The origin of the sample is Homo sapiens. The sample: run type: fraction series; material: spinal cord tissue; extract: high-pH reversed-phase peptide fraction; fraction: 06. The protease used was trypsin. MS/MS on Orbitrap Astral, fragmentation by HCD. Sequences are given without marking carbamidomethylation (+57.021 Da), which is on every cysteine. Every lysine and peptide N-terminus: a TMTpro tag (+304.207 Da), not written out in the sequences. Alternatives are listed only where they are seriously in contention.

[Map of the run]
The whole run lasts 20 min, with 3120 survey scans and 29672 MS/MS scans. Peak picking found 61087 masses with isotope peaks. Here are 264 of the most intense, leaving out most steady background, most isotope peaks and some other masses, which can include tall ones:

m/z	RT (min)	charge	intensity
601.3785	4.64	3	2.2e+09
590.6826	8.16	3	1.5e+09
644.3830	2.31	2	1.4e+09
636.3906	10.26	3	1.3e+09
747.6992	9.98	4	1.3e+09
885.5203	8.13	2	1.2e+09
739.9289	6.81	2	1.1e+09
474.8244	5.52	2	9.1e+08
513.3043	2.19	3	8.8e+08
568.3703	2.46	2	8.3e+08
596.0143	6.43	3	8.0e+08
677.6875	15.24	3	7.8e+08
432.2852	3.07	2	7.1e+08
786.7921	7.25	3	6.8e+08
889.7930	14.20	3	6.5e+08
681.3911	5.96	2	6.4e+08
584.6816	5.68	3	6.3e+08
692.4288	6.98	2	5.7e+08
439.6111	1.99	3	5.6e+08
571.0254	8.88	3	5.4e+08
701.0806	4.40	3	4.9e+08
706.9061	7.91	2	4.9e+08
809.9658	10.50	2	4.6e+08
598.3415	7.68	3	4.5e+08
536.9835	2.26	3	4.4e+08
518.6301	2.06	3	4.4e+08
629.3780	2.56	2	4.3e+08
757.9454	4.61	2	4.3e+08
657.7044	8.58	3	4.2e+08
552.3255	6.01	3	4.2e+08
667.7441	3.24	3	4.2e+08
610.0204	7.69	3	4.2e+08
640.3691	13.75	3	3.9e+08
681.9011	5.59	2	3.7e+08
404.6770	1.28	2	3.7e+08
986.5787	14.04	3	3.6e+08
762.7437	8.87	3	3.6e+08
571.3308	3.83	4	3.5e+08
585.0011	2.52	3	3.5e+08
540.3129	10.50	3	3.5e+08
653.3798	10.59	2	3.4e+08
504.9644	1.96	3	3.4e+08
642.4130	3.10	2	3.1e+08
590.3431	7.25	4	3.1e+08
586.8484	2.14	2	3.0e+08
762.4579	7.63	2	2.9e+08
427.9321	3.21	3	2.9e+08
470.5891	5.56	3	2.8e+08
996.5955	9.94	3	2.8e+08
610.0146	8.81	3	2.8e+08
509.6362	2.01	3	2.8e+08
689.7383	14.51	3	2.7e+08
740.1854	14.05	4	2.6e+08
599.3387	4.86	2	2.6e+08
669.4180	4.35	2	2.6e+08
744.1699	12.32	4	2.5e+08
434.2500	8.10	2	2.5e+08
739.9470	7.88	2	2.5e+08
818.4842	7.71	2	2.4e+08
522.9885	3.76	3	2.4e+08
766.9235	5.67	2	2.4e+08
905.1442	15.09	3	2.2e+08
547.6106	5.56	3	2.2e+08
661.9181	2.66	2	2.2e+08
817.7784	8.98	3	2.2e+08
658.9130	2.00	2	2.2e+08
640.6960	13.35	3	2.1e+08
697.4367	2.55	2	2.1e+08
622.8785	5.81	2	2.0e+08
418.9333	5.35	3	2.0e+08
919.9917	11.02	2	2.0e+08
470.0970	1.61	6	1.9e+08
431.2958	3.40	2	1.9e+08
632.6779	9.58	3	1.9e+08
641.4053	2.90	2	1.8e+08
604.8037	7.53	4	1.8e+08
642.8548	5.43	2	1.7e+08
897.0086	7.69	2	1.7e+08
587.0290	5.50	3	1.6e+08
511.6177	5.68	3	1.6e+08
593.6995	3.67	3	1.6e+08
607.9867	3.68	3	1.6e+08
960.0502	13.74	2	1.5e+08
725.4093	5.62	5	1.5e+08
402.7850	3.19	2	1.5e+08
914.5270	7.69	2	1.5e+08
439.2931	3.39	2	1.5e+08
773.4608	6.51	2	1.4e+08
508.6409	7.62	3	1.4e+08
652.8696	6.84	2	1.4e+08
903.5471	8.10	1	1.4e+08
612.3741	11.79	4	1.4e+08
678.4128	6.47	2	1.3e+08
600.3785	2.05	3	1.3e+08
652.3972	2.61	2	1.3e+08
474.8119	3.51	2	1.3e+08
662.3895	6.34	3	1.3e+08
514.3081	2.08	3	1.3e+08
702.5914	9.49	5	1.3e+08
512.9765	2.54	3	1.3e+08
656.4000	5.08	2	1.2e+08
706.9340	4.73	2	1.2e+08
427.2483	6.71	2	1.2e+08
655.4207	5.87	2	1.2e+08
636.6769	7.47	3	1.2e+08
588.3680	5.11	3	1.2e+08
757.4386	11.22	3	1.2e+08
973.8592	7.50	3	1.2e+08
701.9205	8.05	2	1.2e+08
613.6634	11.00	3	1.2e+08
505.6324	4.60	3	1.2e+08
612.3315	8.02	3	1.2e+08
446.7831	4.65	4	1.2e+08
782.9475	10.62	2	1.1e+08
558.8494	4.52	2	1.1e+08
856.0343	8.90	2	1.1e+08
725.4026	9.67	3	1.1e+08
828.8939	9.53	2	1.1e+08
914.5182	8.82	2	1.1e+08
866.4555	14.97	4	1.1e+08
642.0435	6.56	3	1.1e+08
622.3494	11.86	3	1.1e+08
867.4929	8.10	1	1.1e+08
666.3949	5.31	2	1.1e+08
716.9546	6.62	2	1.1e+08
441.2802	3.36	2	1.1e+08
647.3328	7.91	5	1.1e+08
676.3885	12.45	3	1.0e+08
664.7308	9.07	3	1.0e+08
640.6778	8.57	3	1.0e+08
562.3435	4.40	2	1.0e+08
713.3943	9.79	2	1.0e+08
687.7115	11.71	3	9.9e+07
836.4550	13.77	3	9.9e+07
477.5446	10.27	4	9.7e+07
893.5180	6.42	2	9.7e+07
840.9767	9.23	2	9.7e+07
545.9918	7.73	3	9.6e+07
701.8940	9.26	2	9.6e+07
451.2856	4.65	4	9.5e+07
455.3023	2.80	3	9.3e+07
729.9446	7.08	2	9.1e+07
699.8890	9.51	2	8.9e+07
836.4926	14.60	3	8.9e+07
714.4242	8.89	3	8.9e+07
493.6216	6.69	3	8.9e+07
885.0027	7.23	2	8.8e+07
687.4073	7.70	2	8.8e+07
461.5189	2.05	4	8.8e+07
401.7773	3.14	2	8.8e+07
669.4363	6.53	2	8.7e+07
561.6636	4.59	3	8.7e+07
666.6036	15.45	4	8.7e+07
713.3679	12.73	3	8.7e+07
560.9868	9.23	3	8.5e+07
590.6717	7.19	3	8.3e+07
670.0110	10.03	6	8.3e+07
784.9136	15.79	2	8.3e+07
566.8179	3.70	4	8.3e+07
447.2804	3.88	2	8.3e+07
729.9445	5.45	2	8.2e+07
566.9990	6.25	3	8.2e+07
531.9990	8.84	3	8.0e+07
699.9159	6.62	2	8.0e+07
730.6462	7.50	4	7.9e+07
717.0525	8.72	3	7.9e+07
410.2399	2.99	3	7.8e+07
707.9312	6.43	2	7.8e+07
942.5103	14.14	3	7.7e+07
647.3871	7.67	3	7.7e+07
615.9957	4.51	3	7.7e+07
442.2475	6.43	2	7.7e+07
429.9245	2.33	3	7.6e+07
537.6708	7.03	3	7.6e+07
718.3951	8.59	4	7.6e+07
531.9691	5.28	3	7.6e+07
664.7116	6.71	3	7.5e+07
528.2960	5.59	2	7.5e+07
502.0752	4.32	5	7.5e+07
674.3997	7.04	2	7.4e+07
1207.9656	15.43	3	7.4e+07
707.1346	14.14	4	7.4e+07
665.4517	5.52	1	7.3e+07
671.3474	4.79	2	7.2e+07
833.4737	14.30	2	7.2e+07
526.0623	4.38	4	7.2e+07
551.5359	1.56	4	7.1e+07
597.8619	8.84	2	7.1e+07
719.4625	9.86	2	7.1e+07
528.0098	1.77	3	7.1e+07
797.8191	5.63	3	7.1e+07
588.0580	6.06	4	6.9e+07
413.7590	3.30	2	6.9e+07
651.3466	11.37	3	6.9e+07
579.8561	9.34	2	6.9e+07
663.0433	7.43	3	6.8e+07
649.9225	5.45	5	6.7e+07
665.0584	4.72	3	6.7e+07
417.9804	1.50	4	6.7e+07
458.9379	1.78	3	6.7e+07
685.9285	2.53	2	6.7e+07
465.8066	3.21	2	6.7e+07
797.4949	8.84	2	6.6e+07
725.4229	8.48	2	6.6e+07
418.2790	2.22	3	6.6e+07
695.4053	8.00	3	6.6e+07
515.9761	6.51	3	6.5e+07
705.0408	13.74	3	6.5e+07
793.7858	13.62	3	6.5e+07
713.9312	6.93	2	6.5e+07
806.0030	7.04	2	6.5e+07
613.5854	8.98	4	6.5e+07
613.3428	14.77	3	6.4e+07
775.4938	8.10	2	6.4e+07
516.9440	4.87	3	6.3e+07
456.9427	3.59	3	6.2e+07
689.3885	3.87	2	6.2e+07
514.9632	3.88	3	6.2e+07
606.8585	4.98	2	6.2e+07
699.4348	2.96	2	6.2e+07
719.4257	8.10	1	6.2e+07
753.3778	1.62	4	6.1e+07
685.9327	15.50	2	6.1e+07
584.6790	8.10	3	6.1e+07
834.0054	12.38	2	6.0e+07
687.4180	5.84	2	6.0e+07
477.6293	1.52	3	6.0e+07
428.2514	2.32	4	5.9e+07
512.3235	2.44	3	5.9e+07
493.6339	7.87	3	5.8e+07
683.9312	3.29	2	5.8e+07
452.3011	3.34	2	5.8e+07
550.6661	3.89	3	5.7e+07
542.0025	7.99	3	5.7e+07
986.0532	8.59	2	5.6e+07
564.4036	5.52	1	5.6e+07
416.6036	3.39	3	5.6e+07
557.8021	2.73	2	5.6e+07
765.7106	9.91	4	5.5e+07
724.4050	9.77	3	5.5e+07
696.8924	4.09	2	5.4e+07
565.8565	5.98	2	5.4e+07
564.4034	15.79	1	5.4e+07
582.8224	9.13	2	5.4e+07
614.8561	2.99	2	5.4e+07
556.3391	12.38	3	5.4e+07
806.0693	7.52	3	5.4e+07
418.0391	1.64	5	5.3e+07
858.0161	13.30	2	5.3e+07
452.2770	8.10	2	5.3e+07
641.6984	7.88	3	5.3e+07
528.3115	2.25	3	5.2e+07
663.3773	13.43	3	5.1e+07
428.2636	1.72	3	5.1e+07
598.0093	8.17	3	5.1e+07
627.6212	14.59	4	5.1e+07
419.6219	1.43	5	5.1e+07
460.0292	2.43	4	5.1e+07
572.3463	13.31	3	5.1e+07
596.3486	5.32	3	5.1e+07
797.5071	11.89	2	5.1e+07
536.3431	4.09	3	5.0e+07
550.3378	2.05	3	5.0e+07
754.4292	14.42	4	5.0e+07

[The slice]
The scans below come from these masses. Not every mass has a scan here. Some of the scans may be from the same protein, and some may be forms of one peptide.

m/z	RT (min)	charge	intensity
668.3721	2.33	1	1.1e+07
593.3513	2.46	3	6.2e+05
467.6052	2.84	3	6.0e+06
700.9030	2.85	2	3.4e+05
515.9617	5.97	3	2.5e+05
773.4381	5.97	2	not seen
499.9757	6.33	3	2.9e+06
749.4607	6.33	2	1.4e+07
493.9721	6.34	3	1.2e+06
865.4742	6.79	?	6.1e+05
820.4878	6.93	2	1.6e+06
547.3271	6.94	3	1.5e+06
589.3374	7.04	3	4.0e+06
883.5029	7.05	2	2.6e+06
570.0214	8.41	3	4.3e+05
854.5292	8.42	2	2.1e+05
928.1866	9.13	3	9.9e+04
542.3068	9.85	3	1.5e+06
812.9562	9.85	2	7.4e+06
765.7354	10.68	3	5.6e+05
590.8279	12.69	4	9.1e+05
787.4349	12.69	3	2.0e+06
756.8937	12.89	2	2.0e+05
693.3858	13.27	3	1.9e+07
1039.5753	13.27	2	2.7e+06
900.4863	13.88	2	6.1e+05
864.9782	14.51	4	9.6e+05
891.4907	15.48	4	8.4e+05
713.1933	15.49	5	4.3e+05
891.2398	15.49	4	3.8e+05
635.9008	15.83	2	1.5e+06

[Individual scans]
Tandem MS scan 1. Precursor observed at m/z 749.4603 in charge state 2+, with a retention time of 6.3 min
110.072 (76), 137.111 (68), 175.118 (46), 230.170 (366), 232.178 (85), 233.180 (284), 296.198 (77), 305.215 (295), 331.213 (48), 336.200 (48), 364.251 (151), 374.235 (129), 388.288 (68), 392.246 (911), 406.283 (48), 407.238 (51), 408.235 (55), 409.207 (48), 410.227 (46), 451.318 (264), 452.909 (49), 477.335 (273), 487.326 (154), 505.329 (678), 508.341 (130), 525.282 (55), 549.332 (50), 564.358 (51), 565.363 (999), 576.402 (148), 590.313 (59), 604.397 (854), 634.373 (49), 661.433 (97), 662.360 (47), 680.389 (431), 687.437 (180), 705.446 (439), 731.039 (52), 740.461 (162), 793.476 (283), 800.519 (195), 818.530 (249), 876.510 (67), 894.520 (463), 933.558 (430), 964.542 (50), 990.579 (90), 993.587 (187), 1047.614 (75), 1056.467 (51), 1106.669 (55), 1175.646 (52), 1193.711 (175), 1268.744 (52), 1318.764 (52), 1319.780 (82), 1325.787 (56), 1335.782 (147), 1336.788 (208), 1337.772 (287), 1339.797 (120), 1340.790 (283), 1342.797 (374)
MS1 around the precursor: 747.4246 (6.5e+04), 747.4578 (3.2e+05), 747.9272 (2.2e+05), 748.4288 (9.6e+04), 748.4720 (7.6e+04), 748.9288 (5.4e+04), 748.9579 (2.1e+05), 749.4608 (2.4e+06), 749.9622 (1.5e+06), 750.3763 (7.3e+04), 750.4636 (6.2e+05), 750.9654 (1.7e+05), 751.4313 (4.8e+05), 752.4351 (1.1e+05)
Peak assignments: y(3) (565.363) | b(1) (392.246) | b(3) (604.397) | b(2) (505.329) | y(6) (894.520) | b(4) (705.446) | y(4) (680.389) | b(6) (933.558) | intact tag (305.215) | y(5) (793.476) | a(2) (477.335) | y(1) (451.318) | b(5) (818.530) | b(5)-H2O (800.519) | y(7) (993.587) | b(4)-H2O (687.437) | precursor-H2O^2 (740.461) | a(1) (364.251) | a(3) (576.402) | y(2) (508.341) | b(7) (990.579) | y(6)-H2O (876.510) | y(8) (1106.669)
Shortlist: {"SIVTLDGGK": 0.99}

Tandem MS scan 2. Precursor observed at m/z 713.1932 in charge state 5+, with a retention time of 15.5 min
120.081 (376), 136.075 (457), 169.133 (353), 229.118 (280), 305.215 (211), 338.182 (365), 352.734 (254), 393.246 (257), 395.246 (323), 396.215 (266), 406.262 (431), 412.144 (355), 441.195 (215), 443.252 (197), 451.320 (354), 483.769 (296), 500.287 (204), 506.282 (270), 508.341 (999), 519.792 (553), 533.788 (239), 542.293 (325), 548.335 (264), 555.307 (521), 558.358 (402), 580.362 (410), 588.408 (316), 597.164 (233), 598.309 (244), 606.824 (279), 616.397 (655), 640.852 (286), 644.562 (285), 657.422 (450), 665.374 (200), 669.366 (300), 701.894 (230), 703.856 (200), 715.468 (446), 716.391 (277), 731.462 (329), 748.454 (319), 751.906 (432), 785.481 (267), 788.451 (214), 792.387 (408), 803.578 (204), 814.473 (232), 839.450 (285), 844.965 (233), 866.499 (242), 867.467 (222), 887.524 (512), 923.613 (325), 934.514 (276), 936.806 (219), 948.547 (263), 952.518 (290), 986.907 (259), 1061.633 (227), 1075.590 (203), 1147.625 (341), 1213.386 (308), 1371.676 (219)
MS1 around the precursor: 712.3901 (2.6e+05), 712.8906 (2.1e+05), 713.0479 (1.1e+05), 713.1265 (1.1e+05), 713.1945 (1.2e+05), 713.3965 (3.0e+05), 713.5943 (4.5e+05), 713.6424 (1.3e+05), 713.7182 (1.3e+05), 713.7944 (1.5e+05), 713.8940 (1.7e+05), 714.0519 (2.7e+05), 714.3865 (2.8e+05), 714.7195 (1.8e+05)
Peak assignments: b(3) (616.397) | y(5) (887.524) | imm Y (136.075) | b(4) (715.468) | y(11)^2 (751.906) | b(1) (406.262) | y(2) (580.362) | y(1) (451.320) | a(3) (588.408) | y(10)^2 (716.391) | int. PVED (441.195) | intact tag (305.215)
Shortlist: {"TPIVPVEDLPYTLSMVATIDSQHGIEK": 0.90}

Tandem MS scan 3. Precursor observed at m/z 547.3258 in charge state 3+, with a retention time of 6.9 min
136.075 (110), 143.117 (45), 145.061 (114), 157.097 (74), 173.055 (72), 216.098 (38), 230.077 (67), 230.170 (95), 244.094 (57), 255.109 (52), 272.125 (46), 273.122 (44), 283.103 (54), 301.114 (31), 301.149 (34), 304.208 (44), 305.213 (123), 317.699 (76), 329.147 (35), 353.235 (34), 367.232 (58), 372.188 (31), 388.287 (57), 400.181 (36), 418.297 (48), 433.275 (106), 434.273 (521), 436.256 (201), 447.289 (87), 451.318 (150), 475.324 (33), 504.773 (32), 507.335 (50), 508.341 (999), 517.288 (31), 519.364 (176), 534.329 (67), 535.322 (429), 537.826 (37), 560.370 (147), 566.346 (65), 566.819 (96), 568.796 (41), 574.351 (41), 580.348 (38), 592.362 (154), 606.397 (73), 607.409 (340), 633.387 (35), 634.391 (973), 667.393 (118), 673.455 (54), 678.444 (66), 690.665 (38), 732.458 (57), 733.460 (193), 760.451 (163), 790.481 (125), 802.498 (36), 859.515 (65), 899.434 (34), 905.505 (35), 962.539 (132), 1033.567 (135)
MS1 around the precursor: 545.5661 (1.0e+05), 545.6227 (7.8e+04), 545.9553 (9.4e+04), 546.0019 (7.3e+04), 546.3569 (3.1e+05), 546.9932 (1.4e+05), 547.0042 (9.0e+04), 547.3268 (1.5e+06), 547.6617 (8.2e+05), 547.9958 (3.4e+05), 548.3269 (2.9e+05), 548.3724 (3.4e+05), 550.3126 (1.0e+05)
Peak assignments: y(2) (508.341) | b(3) (634.391) | b(2) (535.322) | y(3) (607.409) | b(1) (436.256) | b(4) (733.460) | y(1) (451.318) | b(8) (1033.567) | b(5) (790.481) | intact tag (305.213) | int. GN[+0.9840]-CO (145.061) | int. VG (157.097) | a(3) (606.397) | int. GN[+0.9840] (173.055) | int. GN[+0.9840]G (230.077) | y(4) (678.444) | int. N[+0.9840]GA (244.094) | int. VGN[+0.9840] (272.125) | y(3)^2 (304.208) | int. VGN[+0.9840]G (329.147) | b(6) (905.505) | int. GN[+0.9840]GA (301.114)
Shortlist: {"MVVVGN[+0.9840]GAVGK": 0.98}

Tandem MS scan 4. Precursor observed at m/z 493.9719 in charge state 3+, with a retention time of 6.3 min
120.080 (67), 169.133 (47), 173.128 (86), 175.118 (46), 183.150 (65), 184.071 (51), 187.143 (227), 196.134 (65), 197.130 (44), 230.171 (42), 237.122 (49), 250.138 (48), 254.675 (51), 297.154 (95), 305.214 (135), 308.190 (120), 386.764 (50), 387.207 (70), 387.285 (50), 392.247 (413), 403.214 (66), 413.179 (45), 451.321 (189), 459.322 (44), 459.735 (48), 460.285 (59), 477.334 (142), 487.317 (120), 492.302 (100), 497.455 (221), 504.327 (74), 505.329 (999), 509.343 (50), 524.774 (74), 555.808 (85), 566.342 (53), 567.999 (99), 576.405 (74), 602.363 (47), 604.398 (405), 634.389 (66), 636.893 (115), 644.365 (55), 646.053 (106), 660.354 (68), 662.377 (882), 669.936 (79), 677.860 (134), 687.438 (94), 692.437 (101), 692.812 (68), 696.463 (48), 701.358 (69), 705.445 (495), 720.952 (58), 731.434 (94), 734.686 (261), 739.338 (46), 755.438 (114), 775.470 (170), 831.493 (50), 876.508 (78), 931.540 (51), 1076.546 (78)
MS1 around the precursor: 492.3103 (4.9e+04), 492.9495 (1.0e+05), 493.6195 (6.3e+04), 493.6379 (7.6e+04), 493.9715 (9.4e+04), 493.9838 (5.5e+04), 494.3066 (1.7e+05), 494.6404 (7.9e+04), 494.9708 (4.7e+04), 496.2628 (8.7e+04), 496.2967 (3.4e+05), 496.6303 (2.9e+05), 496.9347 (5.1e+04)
Compared with scan 1, this peptide measures about 18.01 Da lighter. Shared peaks include that scan's b(1), b(2), b(3), b(4) and y(1). Moved by the same mass: scan 1's y(4) to 662.377, y(6) to 876.508.
Peak assignments: b(2) (505.329) | y(4) (662.377) | b(4) (705.445) | b(1) (392.247) | b(3) (604.398) | y(1) (451.321) | a(2) (477.334) | intact tag (305.214) | b(2)-H2O (487.317) | b(4)-H2O (687.438) | y(6) (876.508) | a(3) (576.405) | y(4)-H2O (644.365) | y(2)^2 (254.675)
Shortlist: {"SIVTLD[-18.0106]GGK": 0.85, "another sequence or form": 0.15}

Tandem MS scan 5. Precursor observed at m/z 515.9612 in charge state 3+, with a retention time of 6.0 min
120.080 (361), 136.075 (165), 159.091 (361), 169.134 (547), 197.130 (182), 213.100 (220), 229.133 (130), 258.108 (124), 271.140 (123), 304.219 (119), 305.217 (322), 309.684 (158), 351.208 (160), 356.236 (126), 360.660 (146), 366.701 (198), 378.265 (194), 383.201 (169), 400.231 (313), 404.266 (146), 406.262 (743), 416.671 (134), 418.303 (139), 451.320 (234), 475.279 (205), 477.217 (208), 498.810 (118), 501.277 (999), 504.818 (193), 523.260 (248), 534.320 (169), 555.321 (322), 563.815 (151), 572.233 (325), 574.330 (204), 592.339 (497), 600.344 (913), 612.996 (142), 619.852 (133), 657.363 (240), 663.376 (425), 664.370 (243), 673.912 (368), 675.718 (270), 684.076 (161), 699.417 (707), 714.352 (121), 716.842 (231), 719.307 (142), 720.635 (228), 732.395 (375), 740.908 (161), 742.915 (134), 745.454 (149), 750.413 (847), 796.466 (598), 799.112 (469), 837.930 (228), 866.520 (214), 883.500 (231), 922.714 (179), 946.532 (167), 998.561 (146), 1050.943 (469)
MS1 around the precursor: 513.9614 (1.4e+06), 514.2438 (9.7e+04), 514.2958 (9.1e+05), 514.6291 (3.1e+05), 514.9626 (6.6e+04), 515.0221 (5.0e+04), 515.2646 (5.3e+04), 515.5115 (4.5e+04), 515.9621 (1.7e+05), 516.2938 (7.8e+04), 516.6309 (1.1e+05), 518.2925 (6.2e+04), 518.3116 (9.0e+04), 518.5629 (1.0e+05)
Peak assignments: y(5) (501.277) | y(6) (600.344) | b(4) (750.413) | b(1) (406.262) | y(7) (699.417) | y(8) (796.466) | int. PV-CO (169.134) | b(2) (592.339) | b(3) (663.376) | b(4)-H2O (732.395) | imm W (159.091) | intact tag (305.217) | y(4) (400.231) | y(9) (883.500) | b(2)-H2O (574.330) | a(1) (378.265) | int. PV (197.130) | y(4)-NH3 (383.201) | b(6) (946.532) | y(2)-NH3 (229.133)
Shortlist: {"TWASPVVTPGAR": 0.99}

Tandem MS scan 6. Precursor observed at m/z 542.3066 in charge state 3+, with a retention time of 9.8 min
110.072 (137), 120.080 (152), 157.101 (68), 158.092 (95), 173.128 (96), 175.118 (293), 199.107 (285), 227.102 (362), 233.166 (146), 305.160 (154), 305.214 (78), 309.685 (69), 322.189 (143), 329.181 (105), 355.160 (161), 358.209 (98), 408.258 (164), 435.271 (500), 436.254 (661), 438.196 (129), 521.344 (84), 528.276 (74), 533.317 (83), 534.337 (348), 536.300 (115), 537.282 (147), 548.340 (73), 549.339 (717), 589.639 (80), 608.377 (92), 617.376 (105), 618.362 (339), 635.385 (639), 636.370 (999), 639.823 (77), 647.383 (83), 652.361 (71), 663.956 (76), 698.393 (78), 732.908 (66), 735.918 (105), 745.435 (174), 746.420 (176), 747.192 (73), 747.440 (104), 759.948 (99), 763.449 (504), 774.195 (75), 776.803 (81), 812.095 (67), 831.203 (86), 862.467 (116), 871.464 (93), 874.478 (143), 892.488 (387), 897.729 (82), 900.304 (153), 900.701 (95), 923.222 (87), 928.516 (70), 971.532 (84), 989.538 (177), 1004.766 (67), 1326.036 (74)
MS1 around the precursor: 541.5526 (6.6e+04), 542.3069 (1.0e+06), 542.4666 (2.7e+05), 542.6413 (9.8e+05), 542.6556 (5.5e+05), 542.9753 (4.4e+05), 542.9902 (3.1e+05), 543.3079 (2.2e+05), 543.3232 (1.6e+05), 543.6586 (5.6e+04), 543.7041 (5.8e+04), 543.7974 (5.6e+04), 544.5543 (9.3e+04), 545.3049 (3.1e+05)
Peak assignments: b(3) (636.370) | b(2) (549.339) | b(1) (436.254) | y(5) (635.385) | y(6) (763.449) | y(3) (435.271) | y(7) (892.488) | int. PE (227.102) | y(4) (534.337) | b(3)-H2O (618.362) | y(1) (175.118) | int. PE-CO (199.107) | y(8) (989.538) | y(6)-NH3 (746.420) | y(6)-H2O (745.435) | a(1) (408.258) | int. PEQ (355.160) | y(2)-NH3 (305.160) | imm F (120.080) | y(2) (322.189) | y(7)-H2O (874.478) | b(5) (862.467) | precursor-H2O^3 (536.300) | y(5)-H2O (617.376) | int. QTV (329.181) | y(1)-NH3 (158.092) | a(3) (608.377) | y(8)-H2O (971.532) | a(2) (521.344) | intact tag (305.214) | y(5)-NH3^2 (309.685)
Shortlist: {"MLSPEQTVIFR": 0.99}

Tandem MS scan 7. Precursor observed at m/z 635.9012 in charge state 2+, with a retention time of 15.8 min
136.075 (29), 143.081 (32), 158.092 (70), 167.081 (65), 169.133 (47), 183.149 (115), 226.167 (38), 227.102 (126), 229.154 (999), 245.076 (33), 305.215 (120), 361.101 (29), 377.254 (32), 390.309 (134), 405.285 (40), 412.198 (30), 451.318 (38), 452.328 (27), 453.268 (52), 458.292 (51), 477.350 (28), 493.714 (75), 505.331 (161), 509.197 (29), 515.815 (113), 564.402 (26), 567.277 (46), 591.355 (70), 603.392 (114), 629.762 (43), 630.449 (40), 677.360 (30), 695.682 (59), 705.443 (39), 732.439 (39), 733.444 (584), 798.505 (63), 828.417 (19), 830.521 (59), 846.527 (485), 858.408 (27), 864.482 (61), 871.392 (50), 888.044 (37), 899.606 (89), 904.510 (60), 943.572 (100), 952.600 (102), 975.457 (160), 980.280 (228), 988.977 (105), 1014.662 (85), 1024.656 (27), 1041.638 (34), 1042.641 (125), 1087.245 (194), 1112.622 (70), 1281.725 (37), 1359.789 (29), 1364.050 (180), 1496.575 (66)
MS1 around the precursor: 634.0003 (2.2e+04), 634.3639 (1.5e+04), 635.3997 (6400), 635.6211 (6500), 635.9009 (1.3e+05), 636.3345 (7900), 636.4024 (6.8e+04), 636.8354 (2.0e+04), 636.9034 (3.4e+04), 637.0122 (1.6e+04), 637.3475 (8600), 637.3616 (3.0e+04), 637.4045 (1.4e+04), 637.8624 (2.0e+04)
Peak assignments: y(2) (229.154) | b(4) (733.444) | b(5) (846.527) | b(2) (505.331) | a(1) (390.309) | b(7) (1042.641) | intact tag (305.215) | b(6) (943.572) | a(4) (705.443)
Shortlist: {"ISVELPVPI": 0.95}

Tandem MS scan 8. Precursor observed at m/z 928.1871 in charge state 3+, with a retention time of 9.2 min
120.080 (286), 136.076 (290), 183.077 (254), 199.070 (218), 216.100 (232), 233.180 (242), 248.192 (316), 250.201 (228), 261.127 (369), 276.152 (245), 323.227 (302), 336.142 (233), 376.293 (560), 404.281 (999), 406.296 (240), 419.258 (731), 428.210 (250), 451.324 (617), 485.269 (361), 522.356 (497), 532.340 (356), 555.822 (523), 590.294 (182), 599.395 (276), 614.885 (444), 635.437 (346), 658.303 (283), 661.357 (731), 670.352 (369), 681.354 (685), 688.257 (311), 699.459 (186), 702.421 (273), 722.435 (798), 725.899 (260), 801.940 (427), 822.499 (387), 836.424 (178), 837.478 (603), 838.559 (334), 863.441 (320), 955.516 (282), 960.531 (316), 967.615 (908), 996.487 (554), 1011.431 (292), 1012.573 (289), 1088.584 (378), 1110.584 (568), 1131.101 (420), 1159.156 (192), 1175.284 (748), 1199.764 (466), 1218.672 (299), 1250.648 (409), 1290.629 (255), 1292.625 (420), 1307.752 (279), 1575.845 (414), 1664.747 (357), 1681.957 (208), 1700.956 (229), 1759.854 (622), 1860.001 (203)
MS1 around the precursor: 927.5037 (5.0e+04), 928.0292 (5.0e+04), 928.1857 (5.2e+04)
Peak assignments: b(3) (967.615) | b(7)-H2O^2 (722.435) | y(10)^2 (661.357) | y(5)^2 (419.258) | y(1) (451.324) | y(8) (1110.584) | y(2) (522.356) | b(15)^2 (1131.101) | y(3) (635.437) | b(2) (838.559) | imm F (120.080)
Shortlist: {"TKEFLFSPNDSASDIAK": 0.98}

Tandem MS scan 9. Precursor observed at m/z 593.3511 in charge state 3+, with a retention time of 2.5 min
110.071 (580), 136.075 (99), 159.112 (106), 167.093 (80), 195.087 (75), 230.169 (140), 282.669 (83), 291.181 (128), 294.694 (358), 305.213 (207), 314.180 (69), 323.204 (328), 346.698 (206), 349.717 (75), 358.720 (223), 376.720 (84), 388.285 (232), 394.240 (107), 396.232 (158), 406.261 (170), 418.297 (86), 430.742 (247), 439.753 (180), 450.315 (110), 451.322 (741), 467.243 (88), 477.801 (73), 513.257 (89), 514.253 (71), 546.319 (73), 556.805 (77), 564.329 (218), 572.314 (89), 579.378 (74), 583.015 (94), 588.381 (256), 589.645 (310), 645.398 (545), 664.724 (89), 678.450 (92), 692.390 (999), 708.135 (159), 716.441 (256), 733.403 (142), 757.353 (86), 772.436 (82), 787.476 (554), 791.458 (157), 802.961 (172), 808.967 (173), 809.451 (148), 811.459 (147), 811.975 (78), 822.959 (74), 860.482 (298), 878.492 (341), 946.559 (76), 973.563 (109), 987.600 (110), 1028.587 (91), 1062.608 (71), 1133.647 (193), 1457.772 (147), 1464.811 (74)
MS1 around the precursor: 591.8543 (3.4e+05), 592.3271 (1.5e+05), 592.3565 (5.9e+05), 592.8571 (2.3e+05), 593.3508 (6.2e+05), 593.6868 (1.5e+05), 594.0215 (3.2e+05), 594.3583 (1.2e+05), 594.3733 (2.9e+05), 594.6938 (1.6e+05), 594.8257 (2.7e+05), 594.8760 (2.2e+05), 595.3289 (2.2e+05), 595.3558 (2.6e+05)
Peak assignments: b(4) (692.390) | y(1) (451.322) | imm H (110.071) | y(5) (787.476) | y(3) (645.398) | y(2)^2 (294.694) | b(6) (878.492) | y(3)^2 (323.204) | b(6)-H2O (860.482) | y(4) (716.441) | y(2) (588.381) | y(4)^2 (358.720) | b(3) (564.329) | intact tag (305.213) | b(9) (1133.647) | b(1) (406.261) | b(5) (791.458) | y(7) (987.600) | b(7)-H2O (973.563) | y(5)^2 (394.240) | int. GH-CO (167.093) | int. GH (195.087) | b(3)-H2O (546.319) | b(8) (1062.608)
Shortlist: {"TSAQVSLAAGHK": 0.99}

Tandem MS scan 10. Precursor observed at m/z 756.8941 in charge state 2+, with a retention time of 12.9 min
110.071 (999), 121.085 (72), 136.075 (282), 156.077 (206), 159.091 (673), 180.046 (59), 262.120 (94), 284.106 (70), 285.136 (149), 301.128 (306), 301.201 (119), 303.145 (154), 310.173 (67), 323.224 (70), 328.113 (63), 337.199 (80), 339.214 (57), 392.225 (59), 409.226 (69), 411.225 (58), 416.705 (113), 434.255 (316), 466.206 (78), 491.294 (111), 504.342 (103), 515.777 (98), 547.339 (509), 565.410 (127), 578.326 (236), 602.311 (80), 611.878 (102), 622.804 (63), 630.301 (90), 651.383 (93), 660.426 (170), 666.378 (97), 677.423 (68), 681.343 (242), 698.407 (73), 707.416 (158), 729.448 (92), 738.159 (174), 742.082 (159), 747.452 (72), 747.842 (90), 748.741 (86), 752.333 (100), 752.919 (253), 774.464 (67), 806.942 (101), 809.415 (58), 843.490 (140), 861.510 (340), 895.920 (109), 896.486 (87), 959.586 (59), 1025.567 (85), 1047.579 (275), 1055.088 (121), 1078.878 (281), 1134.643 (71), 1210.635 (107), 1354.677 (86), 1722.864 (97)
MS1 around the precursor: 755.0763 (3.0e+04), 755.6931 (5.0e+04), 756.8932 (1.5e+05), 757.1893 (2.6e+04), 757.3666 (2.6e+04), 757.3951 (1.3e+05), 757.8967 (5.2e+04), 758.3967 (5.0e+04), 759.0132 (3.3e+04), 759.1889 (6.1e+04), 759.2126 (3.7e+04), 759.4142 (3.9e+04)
Peak assignments: imm H (110.071) | imm W (159.091) | b(2) (547.339) | b(5) (861.510) | b(1) (434.255) | int. NW (301.128) | imm Y (136.075) | b(6) (1047.579) | b(3) (660.426) | y(2) (303.145) | y(2)-H2O (285.136) | b(5)-H2O (843.490) | b(7) (1210.635) | b(4)-H2O (729.448) | y(3) (466.206) | b(4) (747.452)
Shortlist: {"ELLSNWYHF": 0.99}

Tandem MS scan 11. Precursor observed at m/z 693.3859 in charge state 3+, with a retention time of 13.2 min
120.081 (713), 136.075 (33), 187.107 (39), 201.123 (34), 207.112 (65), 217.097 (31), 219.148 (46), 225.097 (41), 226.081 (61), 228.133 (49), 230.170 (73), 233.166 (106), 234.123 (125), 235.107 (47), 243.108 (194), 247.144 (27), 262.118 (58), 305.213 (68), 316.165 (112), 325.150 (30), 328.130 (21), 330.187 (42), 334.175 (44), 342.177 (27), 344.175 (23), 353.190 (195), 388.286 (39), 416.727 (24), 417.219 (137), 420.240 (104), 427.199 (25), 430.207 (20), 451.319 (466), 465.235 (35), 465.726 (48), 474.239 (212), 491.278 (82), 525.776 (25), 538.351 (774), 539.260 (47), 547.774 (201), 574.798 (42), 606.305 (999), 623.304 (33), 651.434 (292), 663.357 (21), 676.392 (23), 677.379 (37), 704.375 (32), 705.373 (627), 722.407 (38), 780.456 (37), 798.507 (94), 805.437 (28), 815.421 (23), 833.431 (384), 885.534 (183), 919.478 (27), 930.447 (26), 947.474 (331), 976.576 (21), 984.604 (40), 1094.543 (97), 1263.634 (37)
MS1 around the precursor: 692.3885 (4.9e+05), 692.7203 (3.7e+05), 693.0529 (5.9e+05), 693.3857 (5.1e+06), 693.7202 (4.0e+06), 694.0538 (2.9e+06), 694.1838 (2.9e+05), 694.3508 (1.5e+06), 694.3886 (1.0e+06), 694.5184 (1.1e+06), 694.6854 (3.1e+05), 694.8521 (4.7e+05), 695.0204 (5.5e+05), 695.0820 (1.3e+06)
Peak assignments: b(3) (606.305) | y(2) (538.351) | imm F (120.081) | b(4) (705.373) | y(1) (451.319) | b(5) (833.431) | b(6) (947.474) | y(3) (651.434) | int. QN (243.108) | y(5) (885.534) | int. NF-CO (234.123) | int. FVS-H2O (316.165) | b(1) (420.240) | b(7) (1094.543) | y(4) (798.507) | b(2) (491.278) | intact tag (305.213) | int. SF-CO (207.112) | int. NF (262.118) | int. VQ (228.133) | int. SF (235.107) | int. FV-CO (219.148) | int. FVS (334.175) | y(6) (984.604) | int. VS (187.107) | a(4) (677.379) | int. IS (201.123) | int. SF-H2O (217.097) | a(5) (805.437) | a(6) (919.478) | int. VQN (342.177) | int. FV (247.144) | b(6)-NH3 (930.447) | b(5)-H2O (815.421)
Shortlist: {"DADVQNFVSFISK": 0.99}

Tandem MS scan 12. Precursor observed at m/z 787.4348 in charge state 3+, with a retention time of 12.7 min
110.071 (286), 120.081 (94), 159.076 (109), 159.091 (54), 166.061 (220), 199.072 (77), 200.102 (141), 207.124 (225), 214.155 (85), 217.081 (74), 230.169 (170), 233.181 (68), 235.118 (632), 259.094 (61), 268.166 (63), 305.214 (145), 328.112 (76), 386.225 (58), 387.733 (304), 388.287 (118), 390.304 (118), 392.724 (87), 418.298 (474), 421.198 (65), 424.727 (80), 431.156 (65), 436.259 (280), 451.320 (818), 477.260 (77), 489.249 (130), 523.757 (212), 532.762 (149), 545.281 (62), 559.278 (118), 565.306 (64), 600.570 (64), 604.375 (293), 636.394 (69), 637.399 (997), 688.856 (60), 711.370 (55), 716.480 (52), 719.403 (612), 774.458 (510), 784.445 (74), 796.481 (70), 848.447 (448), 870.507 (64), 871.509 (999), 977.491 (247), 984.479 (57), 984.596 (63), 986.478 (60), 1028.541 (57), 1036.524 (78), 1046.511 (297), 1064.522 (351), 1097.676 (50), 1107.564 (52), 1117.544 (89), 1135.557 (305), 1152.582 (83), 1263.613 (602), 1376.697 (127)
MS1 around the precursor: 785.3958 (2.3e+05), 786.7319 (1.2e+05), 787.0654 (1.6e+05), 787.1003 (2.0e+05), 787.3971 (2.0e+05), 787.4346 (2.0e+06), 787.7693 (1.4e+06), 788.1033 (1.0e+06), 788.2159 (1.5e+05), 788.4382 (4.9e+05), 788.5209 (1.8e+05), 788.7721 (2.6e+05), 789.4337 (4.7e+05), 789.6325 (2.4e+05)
Peak assignments: y(4) (871.509) | y(2) (637.399) | y(1) (451.320) | int. PH (235.118) | b(3) (719.403) | b(8) (1263.613) | y(3) (774.458) | b(1) (418.298) | b(4) (848.447) | b(6) (1064.522) | b(7) (1135.557) | y(3)^2 (387.733) | b(6)-H2O (1046.511) | b(2) (604.375) | imm H (110.071) | y(4)^2 (436.259) | b(5) (977.491) | int. PH-CO (207.124) | intact tag (305.214) | int. AQ (200.102) | b(9) (1376.697) | a(1) (390.304) | int. SA (159.076) | b(7)-H2O (1117.544) | a(6) (1036.524) | int. ES-H2O (199.072) | int. ES (217.081) | int. PHW (421.198) | int. WDE (431.156) | y(5) (984.596) | int. EE (259.094) | imm W (159.091) | a(7) (1107.564) | y(6) (1097.676)
Shortlist: {"LWDEESAQLLPHWK": 0.99}

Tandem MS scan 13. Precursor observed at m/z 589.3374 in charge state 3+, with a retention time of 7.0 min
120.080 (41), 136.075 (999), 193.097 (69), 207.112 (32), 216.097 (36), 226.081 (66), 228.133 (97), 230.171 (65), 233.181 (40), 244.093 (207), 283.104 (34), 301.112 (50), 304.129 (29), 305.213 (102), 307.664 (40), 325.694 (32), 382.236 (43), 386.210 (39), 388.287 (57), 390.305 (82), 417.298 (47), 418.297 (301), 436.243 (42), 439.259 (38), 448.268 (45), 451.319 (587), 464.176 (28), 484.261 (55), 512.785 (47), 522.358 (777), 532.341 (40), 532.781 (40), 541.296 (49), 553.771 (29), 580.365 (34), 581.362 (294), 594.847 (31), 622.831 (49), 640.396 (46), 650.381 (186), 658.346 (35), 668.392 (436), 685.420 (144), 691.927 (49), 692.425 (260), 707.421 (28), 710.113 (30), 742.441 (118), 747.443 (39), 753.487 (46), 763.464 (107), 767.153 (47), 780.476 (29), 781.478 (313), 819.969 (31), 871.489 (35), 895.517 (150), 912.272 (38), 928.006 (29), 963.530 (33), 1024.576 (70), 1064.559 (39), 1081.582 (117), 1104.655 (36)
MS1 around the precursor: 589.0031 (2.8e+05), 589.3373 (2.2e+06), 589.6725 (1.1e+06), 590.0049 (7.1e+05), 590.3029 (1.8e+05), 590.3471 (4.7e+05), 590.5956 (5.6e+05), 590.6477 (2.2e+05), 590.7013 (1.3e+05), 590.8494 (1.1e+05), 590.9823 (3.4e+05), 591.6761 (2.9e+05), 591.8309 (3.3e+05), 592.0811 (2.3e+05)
Peak assignments: imm Y (136.075) | y(2) (522.358) | y(1) (451.319) | b(3) (668.392) | b(4) (781.478) | b(1) (418.297) | b(2) (581.362) | int. NE (244.093) | b(3)-H2O (650.381) | b(5) (895.517) | y(3) (685.420) | y(4) (742.441) | b(7) (1081.582) | b(4)-H2O (763.464) | intact tag (305.213) | int. LN (228.133) | a(1) (390.305) | int. NE-H2O (226.081) | y(6)-H2O^2 (484.261) | int. NEG (301.112) | y(7)-NH3^2 (541.296) | a(4) (753.487) | a(3) (640.396) | y(5)^2 (436.243) | b(7)-NH3 (1064.559) | int. NE-CO (216.097) | y(5) (871.489) | int. NEG-H2O (283.104) | int. NEGY (464.176)
Shortlist: {"IYSLNEGYAK": 0.99}

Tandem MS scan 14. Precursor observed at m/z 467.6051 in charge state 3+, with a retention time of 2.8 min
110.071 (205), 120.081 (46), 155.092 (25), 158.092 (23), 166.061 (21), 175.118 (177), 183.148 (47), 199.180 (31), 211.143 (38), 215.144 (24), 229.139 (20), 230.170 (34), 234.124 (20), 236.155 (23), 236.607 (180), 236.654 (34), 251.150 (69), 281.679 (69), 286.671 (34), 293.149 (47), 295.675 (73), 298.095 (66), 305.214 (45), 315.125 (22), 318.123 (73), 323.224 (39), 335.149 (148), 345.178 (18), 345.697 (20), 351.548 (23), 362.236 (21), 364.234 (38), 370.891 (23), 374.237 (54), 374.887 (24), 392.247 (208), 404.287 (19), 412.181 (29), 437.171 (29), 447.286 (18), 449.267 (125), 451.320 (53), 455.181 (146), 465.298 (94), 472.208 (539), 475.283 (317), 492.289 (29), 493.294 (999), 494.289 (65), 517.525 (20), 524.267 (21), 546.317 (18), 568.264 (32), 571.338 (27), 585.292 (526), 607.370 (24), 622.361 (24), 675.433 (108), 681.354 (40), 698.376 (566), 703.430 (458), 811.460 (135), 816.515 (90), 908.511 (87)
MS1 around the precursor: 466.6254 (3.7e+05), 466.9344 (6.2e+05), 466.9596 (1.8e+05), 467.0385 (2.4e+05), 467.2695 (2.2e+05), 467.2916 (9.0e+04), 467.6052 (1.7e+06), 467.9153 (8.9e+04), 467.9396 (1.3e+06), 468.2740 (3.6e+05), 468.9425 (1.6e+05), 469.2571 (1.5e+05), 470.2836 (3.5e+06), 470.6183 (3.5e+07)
Peak assignments: b(2) (493.294) | y(5) (698.376) | y(3) (472.208) | y(4) (585.292) | b(4) (703.430) | b(2)-H2O (475.283) | b(1) (392.247) | imm H (110.071) | y(3)^2 (236.607) | y(1) (175.118) | y(2) (335.149) | y(3)-NH3 (455.181) | y(6) (811.460) | a(4) (675.433) | a(2) (465.298) | b(5) (816.515) | y(7) (908.511) | y(2)-NH3 (318.123) | int. IH (251.150) | int. HC (298.095) | int. PL-CO (183.148) | y(4)^2 (293.149) | intact tag (305.214) | y(5)-NH3 (681.354) | int. PL (211.143) | int. LIH (364.234) | y(4)-NH3 (568.264) | y(1)-NH3 (158.092) | int. LIHC (524.267)
Shortlist: {"STPLLIHCR": 0.99}

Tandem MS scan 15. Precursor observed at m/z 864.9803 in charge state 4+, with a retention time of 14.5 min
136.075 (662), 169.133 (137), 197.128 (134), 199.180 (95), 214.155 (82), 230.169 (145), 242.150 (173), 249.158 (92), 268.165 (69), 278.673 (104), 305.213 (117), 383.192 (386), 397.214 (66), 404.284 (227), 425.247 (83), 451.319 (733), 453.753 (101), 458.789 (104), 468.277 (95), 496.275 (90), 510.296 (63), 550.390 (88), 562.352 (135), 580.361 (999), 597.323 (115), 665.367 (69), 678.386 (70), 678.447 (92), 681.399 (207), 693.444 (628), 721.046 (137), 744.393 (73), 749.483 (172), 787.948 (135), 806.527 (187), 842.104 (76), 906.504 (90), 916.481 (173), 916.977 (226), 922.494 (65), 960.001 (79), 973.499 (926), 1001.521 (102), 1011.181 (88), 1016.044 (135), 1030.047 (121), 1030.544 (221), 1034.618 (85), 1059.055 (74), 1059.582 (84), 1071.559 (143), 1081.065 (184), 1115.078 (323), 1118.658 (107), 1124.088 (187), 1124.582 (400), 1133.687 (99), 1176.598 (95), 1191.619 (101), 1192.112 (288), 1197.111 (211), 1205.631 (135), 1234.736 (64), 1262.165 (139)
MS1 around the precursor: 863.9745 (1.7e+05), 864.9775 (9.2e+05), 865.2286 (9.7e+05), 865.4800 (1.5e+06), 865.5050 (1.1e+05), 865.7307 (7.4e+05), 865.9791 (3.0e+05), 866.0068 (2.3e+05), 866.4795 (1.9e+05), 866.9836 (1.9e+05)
Peak assignments: y(2) (580.361) | b(14)^2 (973.499) | y(1) (451.319) | imm Y (136.075) | y(3) (693.444) | b(17)^2+i (1124.582) | b(17)-H2O^2 (1115.078) | b(1) (404.284) | b(13)^2+i (916.977) | b(15)^2+i (1030.544) | b(18)-NH3^2 (1197.111) | b(9)^2 (681.399) | b(17)^2 (1124.088) | y(4) (806.527) | int. QL (242.150) | b(13)^2 (916.481) | b(16)-H2O^2 (1071.559) | b(19)^2 (1262.165) | b(18)^2 (1205.631) | y(2)-H2O (562.352) | b(15)^2 (1030.047) | intact tag (305.213) | b(7) (1118.658) | y(5)-H2O^2 (458.789) | b(5) (906.504) | int. QL-CO (214.155) | b(3) (665.367)
Shortlist: {"VCTQLLVSRPDEENITSYLQLIEK": 0.99}

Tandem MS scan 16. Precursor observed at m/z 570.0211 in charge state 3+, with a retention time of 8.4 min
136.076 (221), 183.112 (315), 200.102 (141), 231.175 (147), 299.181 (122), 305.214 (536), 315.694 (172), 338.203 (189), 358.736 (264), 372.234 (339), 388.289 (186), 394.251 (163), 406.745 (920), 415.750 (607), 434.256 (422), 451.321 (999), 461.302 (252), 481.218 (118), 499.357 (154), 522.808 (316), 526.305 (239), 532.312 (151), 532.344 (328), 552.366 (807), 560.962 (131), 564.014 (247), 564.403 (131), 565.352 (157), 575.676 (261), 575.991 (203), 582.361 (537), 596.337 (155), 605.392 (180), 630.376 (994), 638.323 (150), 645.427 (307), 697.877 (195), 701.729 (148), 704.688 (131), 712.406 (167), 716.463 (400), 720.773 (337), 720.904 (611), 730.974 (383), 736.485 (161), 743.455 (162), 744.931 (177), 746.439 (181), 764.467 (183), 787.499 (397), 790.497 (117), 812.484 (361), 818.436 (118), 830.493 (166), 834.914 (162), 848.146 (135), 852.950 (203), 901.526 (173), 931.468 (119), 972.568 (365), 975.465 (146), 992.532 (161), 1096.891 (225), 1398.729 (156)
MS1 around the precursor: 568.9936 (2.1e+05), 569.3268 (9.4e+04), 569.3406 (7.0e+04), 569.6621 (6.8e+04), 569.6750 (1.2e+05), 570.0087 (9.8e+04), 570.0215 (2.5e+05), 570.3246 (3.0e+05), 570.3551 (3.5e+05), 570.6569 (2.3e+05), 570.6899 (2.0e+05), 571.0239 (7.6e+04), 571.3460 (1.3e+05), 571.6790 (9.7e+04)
Peak assignments: y(1) (451.321) | b(3) (630.376) | y(2) (552.366) | intact tag (305.214) | b(1) (434.256) | b(7) (972.568) | b(5)-H2O (812.484) | precursor-H2O^3 (564.014) | y(3)-H2O (605.392) | b(6) (901.526) | b(5) (830.493) | b(4) (743.455) | y(4) (736.485) | y(5)-NH3 (790.497)
Shortlist: {"EPVLSAAIATK": 0.99}

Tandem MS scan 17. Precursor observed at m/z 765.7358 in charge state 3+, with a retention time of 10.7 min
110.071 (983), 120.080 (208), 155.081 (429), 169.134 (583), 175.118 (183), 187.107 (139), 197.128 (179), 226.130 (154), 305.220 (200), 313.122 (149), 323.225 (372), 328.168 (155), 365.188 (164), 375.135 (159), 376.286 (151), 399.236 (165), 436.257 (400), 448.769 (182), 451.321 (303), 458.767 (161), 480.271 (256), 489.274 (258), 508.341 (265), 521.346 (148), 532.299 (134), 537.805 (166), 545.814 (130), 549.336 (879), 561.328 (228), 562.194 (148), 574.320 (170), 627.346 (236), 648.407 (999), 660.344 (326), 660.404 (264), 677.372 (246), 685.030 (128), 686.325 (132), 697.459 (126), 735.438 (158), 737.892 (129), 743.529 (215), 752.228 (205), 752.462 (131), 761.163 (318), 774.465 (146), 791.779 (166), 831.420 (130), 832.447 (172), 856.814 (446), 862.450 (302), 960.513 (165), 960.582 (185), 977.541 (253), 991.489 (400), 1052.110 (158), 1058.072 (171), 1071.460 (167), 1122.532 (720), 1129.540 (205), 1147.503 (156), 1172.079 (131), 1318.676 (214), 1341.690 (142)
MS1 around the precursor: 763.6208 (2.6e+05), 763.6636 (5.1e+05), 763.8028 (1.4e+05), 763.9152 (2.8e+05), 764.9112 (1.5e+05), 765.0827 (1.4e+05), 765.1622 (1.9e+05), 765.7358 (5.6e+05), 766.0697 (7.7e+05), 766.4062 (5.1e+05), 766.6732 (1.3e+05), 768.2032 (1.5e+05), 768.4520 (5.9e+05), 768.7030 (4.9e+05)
Peak assignments: b(3) (648.407) | b(2) (549.336) | y(10) (1122.532) | b(1) (436.257) | y(9) (991.489) | y(6)-NH3 (660.344) | y(8) (862.450) | b(7) (977.541) | y(6) (677.372) | imm F (120.080) | y(1) (175.118) | b(7)-NH3 (960.513) | int. MEN (375.135) | b(4) (735.438) | int. PVM (328.168) | a(2) (521.346)
Shortlist: {"MLVSGQGPVMENAQGLGFR": 0.99}

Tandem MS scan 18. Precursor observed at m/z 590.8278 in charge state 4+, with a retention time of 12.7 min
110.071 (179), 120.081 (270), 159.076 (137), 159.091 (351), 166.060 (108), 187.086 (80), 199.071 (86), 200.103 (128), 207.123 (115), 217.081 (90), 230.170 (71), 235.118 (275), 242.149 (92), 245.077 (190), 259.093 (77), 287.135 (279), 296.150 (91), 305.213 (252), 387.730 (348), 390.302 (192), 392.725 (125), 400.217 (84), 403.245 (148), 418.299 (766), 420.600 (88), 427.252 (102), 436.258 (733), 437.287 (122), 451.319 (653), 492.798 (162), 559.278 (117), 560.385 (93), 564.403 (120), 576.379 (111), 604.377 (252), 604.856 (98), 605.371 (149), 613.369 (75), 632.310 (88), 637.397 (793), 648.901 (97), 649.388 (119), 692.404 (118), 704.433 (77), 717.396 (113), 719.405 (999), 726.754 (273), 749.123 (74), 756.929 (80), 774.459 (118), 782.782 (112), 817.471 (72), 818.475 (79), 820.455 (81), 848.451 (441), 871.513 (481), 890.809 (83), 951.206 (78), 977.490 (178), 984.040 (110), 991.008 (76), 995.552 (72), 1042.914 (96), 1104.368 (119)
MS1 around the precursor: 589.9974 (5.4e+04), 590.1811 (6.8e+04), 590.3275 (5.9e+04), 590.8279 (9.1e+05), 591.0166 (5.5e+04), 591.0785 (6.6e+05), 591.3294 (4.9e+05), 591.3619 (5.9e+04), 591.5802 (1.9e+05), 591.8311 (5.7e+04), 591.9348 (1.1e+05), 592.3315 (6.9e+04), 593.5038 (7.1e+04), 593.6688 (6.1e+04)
The same neutral mass as scan 12, at another charge and at about the same time. Shared peaks include that scan's b(4), b(5), y(1), y(2), y(3), y(3)^2, y(4) and y(4)^2.
Peak assignments: b(3) (719.405) | y(2) (637.397) | b(1) (418.299) | y(4)^2 (436.258) | y(1) (451.319) | y(4) (871.513) | b(4) (848.451) | imm W (159.091) | y(3)^2 (387.730) | int. SAQ (287.135) | int. PH (235.118) | b(2) (604.377) | intact tag (305.213) | a(1) (390.302) | int. DE (245.077) | imm H (110.071) | b(5) (977.490) | y(5)^2 (492.798) | int. SA (159.076) | int. AQ (200.103) | y(9)^2 (692.404) | y(3) (774.459) | int. PH-CO (207.123) | a(2) (576.379) | y(7)-NH3^2 (604.856) | int. QL (242.149) | int. ES (217.081) | int. ES-H2O (199.071) | int. SAQL (400.217) | a(4) (820.455) | y(10)^2 (756.929) | int. EE (259.093) | y(7)^2 (613.369)
Shortlist: {"LWDEESAQLLPHWK": 0.99}

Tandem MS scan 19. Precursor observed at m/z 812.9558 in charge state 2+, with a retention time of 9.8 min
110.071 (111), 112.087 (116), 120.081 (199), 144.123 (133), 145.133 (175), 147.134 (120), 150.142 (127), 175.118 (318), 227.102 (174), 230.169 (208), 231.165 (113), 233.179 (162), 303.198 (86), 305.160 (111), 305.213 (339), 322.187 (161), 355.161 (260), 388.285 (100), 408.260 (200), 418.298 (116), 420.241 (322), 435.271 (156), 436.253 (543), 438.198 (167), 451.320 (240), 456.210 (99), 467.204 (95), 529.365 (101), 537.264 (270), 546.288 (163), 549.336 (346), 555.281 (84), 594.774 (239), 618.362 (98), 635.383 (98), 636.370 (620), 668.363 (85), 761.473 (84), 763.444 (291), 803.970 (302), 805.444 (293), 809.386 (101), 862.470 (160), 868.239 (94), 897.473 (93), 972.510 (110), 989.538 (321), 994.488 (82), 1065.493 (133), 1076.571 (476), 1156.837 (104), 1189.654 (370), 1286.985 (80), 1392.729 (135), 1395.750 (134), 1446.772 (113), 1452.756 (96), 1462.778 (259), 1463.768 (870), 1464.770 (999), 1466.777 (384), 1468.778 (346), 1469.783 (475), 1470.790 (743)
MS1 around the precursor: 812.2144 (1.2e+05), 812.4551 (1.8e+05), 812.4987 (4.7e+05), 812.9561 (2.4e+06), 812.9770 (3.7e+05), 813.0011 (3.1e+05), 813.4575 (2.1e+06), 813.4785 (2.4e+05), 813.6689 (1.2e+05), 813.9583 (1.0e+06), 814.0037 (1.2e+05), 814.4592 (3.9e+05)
Same neutral mass as scan 6, at another charge and at about the same time. The peaks in common include scan 6's b(3), b(5), y(1), y(2), y(3), y(5), y(6) and y(8).
Peak assignments: b(3) (636.370) | b(1) (436.253) | y(9) (1076.571) | y(10) (1189.654) | b(2) (549.336) | intact tag (305.213) | y(8) (989.538) | y(1) (175.118) | y(6) (763.444) | int. PEQ (355.161) | a(1) (408.260) | imm F (120.081) | y(2) (322.187) | b(5) (862.470) | y(3) (435.271) | imm R-NH3 (112.087) | y(2)-NH3 (305.160) | b(6)-H2O (972.510) | int. PEQT (456.210) | b(3)-H2O (618.362) | y(5) (635.383) | int. PEQTVI (668.363)
Shortlist: {"MLSPEQTVIFR": 0.99}

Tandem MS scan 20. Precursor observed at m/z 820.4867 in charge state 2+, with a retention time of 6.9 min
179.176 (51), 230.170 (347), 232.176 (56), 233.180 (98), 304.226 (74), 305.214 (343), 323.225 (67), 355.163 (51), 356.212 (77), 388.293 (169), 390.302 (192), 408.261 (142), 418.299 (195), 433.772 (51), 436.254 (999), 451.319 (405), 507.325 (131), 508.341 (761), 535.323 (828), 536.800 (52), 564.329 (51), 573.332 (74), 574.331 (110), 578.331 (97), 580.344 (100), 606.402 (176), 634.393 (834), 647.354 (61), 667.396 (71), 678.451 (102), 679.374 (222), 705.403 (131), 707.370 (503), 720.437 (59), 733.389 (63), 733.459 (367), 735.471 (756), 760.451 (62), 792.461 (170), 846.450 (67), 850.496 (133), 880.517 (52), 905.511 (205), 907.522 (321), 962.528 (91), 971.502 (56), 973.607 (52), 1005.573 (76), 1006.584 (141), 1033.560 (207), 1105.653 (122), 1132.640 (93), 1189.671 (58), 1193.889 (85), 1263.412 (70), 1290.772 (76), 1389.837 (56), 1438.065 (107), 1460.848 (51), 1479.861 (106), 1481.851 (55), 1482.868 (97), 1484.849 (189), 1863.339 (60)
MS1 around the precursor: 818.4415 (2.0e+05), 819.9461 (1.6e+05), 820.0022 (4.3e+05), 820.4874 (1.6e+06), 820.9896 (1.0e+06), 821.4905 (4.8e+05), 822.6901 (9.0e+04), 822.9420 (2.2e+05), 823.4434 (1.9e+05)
Same neutral mass as scan 3, at another charge and at about the same time. Recurring here: scan 3's b(2), b(3), b(4), b(6), b(8), y(1), y(2) and y(4).
Peak assignments: b(1) (436.254) | b(3) (634.393) | b(2) (535.323) | y(2) (508.341) | y(5) (735.471) | y(1) (451.319) | b(4) (733.459) | intact tag (305.214) | y(7) (907.522) | b(8) (1033.560) | b(6) (905.511) | a(3) (606.402) | a(1) (408.261) | y(8) (1006.584) | y(6) (850.496) | a(2) (507.325) | y(9) (1105.653) | y(4) (678.451) | b(9) (1132.640) | b(7) (962.528) | a(8) (1005.573)
Shortlist: {"MVVVGN[+0.9840]GAVGK": 0.99}

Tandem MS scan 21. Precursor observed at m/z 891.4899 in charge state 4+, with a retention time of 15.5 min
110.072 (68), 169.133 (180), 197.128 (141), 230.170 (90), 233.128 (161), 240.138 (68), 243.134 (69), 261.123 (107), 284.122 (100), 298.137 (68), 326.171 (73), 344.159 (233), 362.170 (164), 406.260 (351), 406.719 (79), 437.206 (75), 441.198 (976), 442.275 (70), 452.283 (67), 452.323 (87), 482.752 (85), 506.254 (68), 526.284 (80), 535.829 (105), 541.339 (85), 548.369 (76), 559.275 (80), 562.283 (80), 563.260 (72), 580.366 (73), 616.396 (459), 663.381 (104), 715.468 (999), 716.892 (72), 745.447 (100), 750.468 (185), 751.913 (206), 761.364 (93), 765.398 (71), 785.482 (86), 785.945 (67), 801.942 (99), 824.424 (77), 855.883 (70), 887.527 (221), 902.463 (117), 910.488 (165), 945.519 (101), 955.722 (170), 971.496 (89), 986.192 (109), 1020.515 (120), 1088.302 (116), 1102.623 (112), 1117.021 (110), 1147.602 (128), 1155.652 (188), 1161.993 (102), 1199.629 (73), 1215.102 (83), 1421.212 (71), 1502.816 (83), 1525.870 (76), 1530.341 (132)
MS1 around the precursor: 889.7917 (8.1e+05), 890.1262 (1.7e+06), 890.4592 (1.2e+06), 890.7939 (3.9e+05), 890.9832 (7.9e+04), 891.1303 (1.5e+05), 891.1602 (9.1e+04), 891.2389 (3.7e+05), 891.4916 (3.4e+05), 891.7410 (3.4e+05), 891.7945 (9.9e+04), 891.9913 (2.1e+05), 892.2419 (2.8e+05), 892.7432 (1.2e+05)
Peak assignments: b(4) (715.468) | int. PVED (441.198) | b(3) (616.396) | b(1) (406.260) | int. PYT-H2O (344.159) | y(5) (887.527) | y(11)^2 (751.913) | b(8) (1155.652) | y(4) (750.468) | y(14)^2 (910.488) | int. PYT (362.170) | y(25)^2 (1530.341) | y(18)^2 (1147.602) | y(7) (1102.623) | y(11) (1502.816) | int. PVE (326.171) | y(2) (580.366) | y(8)-H2O (1199.629) | y(18)^3 (765.398) | imm H (110.072)
Shortlist: {"TPIVPVEDLPYTLSMVATIDSQHGIEK selected as M+1": 0.90}

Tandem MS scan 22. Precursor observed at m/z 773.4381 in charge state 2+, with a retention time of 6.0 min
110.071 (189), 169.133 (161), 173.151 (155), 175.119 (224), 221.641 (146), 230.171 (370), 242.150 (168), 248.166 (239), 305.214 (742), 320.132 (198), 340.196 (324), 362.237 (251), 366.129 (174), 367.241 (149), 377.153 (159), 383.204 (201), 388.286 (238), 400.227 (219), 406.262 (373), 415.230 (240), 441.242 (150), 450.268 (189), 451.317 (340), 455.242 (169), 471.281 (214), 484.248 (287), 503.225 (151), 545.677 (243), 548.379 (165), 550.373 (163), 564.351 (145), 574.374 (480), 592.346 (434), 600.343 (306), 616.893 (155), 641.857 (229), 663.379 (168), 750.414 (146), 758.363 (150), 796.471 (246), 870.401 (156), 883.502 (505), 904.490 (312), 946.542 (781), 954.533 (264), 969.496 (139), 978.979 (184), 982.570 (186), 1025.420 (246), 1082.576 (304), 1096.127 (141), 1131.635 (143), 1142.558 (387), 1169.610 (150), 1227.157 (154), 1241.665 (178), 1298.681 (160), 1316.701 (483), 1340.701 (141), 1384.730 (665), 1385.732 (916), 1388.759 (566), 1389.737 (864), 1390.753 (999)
Same neutral mass as scan 5, in a different charge state and at about the same time. The peaks in common include that scan's b(2), b(3), b(4), b(6), y(4), y(6), y(8) and y(9).
Peak assignments: b(6) (946.542) | intact tag (305.214) | y(9) (883.502) | b(2) (592.346) | b(1) (406.262) | y(6) (600.343) | y(5)-NH3 (484.248) | y(10) (954.533) | y(8) (796.471) | y(1) (175.119) | y(4) (400.227) | y(4)-NH3 (383.204) | b(3) (663.379) | b(4) (750.414) | a(2) (564.351)
Shortlist: {"TWASPVVTPGAR": 0.99}

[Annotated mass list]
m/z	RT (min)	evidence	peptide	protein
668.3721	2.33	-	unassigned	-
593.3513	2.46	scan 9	TSAQVSLAAGHK	VWA5A
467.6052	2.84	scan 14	STPLLIHCR	PTPRC
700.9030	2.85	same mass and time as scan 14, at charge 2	STPLLIHCR	PTPRC
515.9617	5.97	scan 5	TWASPVVTPGAR	IGSF1
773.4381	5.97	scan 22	TWASPVVTPGAR	IGSF1
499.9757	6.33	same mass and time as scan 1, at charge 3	SIVTLDGGK	FABP3
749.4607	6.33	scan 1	SIVTLDGGK	FABP3
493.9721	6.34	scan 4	SIVTLD[-18.0106]GGK	FABP3
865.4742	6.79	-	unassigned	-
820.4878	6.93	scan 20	MVVVGN[+0.9840]GAVGK	RAB23
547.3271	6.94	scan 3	MVVVGN[+0.9840]GAVGK	RAB23
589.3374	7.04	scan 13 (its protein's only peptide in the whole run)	IYSLNEGYAK	FBP2 (rests on one peptide)
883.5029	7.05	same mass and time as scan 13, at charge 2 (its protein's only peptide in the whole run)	IYSLNEGYAK	FBP2 (rests on one peptide)
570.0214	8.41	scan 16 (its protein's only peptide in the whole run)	EPVLSAAIATK	CHKB (rests on one peptide)
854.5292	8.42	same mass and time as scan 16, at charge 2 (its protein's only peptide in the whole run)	EPVLSAAIATK	CHKB (rests on one peptide)
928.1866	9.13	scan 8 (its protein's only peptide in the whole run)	TKEFLFSPNDSASDIAK	UBL3 (rests on one peptide)
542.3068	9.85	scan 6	MLSPEQTVIFR	VWA5A
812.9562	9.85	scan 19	MLSPEQTVIFR	VWA5A
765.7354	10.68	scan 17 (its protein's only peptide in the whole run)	MLVSGQGPVMENAQGLGFR	HDHD5 (rests on one peptide)
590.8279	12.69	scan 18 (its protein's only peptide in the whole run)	LWDEESAQLLPHWK	SSH3 (rests on one peptide)
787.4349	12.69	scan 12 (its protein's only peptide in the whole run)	LWDEESAQLLPHWK	SSH3 (rests on one peptide)
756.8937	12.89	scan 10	ELLSNWYHF	NUP85
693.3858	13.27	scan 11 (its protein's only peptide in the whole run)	DADVQNFVSFISK	ECI1 (rests on one peptide)
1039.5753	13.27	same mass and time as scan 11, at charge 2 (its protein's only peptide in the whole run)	DADVQNFVSFISK	ECI1 (rests on one peptide)
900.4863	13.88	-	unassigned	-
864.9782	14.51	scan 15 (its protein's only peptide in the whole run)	VCTQLLVSRPDEENITSYLQLIEK	SAMD4B (rests on one peptide)
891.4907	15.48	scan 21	TPIVPVEDLPYTLSMVATIDSQHGIEK selected as M+1	VWA5A
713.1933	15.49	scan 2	TPIVPVEDLPYTLSMVATIDSQHGIEK	VWA5A
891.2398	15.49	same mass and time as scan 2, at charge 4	TPIVPVEDLPYTLSMVATIDSQHGIEK	VWA5A
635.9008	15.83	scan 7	ISVELPVPI	IGSF1

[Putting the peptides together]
- Scans 2, 6, 9, 19 and 21: 3 peptides of von Willebrand factor A domain-containing protein 5A (VWA5A, O00534). These scans cover residues 168-194, 212-223 and 483-493 of its 786 residues.
- Scans 5, 7 and 22: 2 peptides of Immunoglobulin superfamily member 1 (IGSF1, Q8N6C5). These scans cover residues 783-794 and 1328-1336 of its 1336 residues.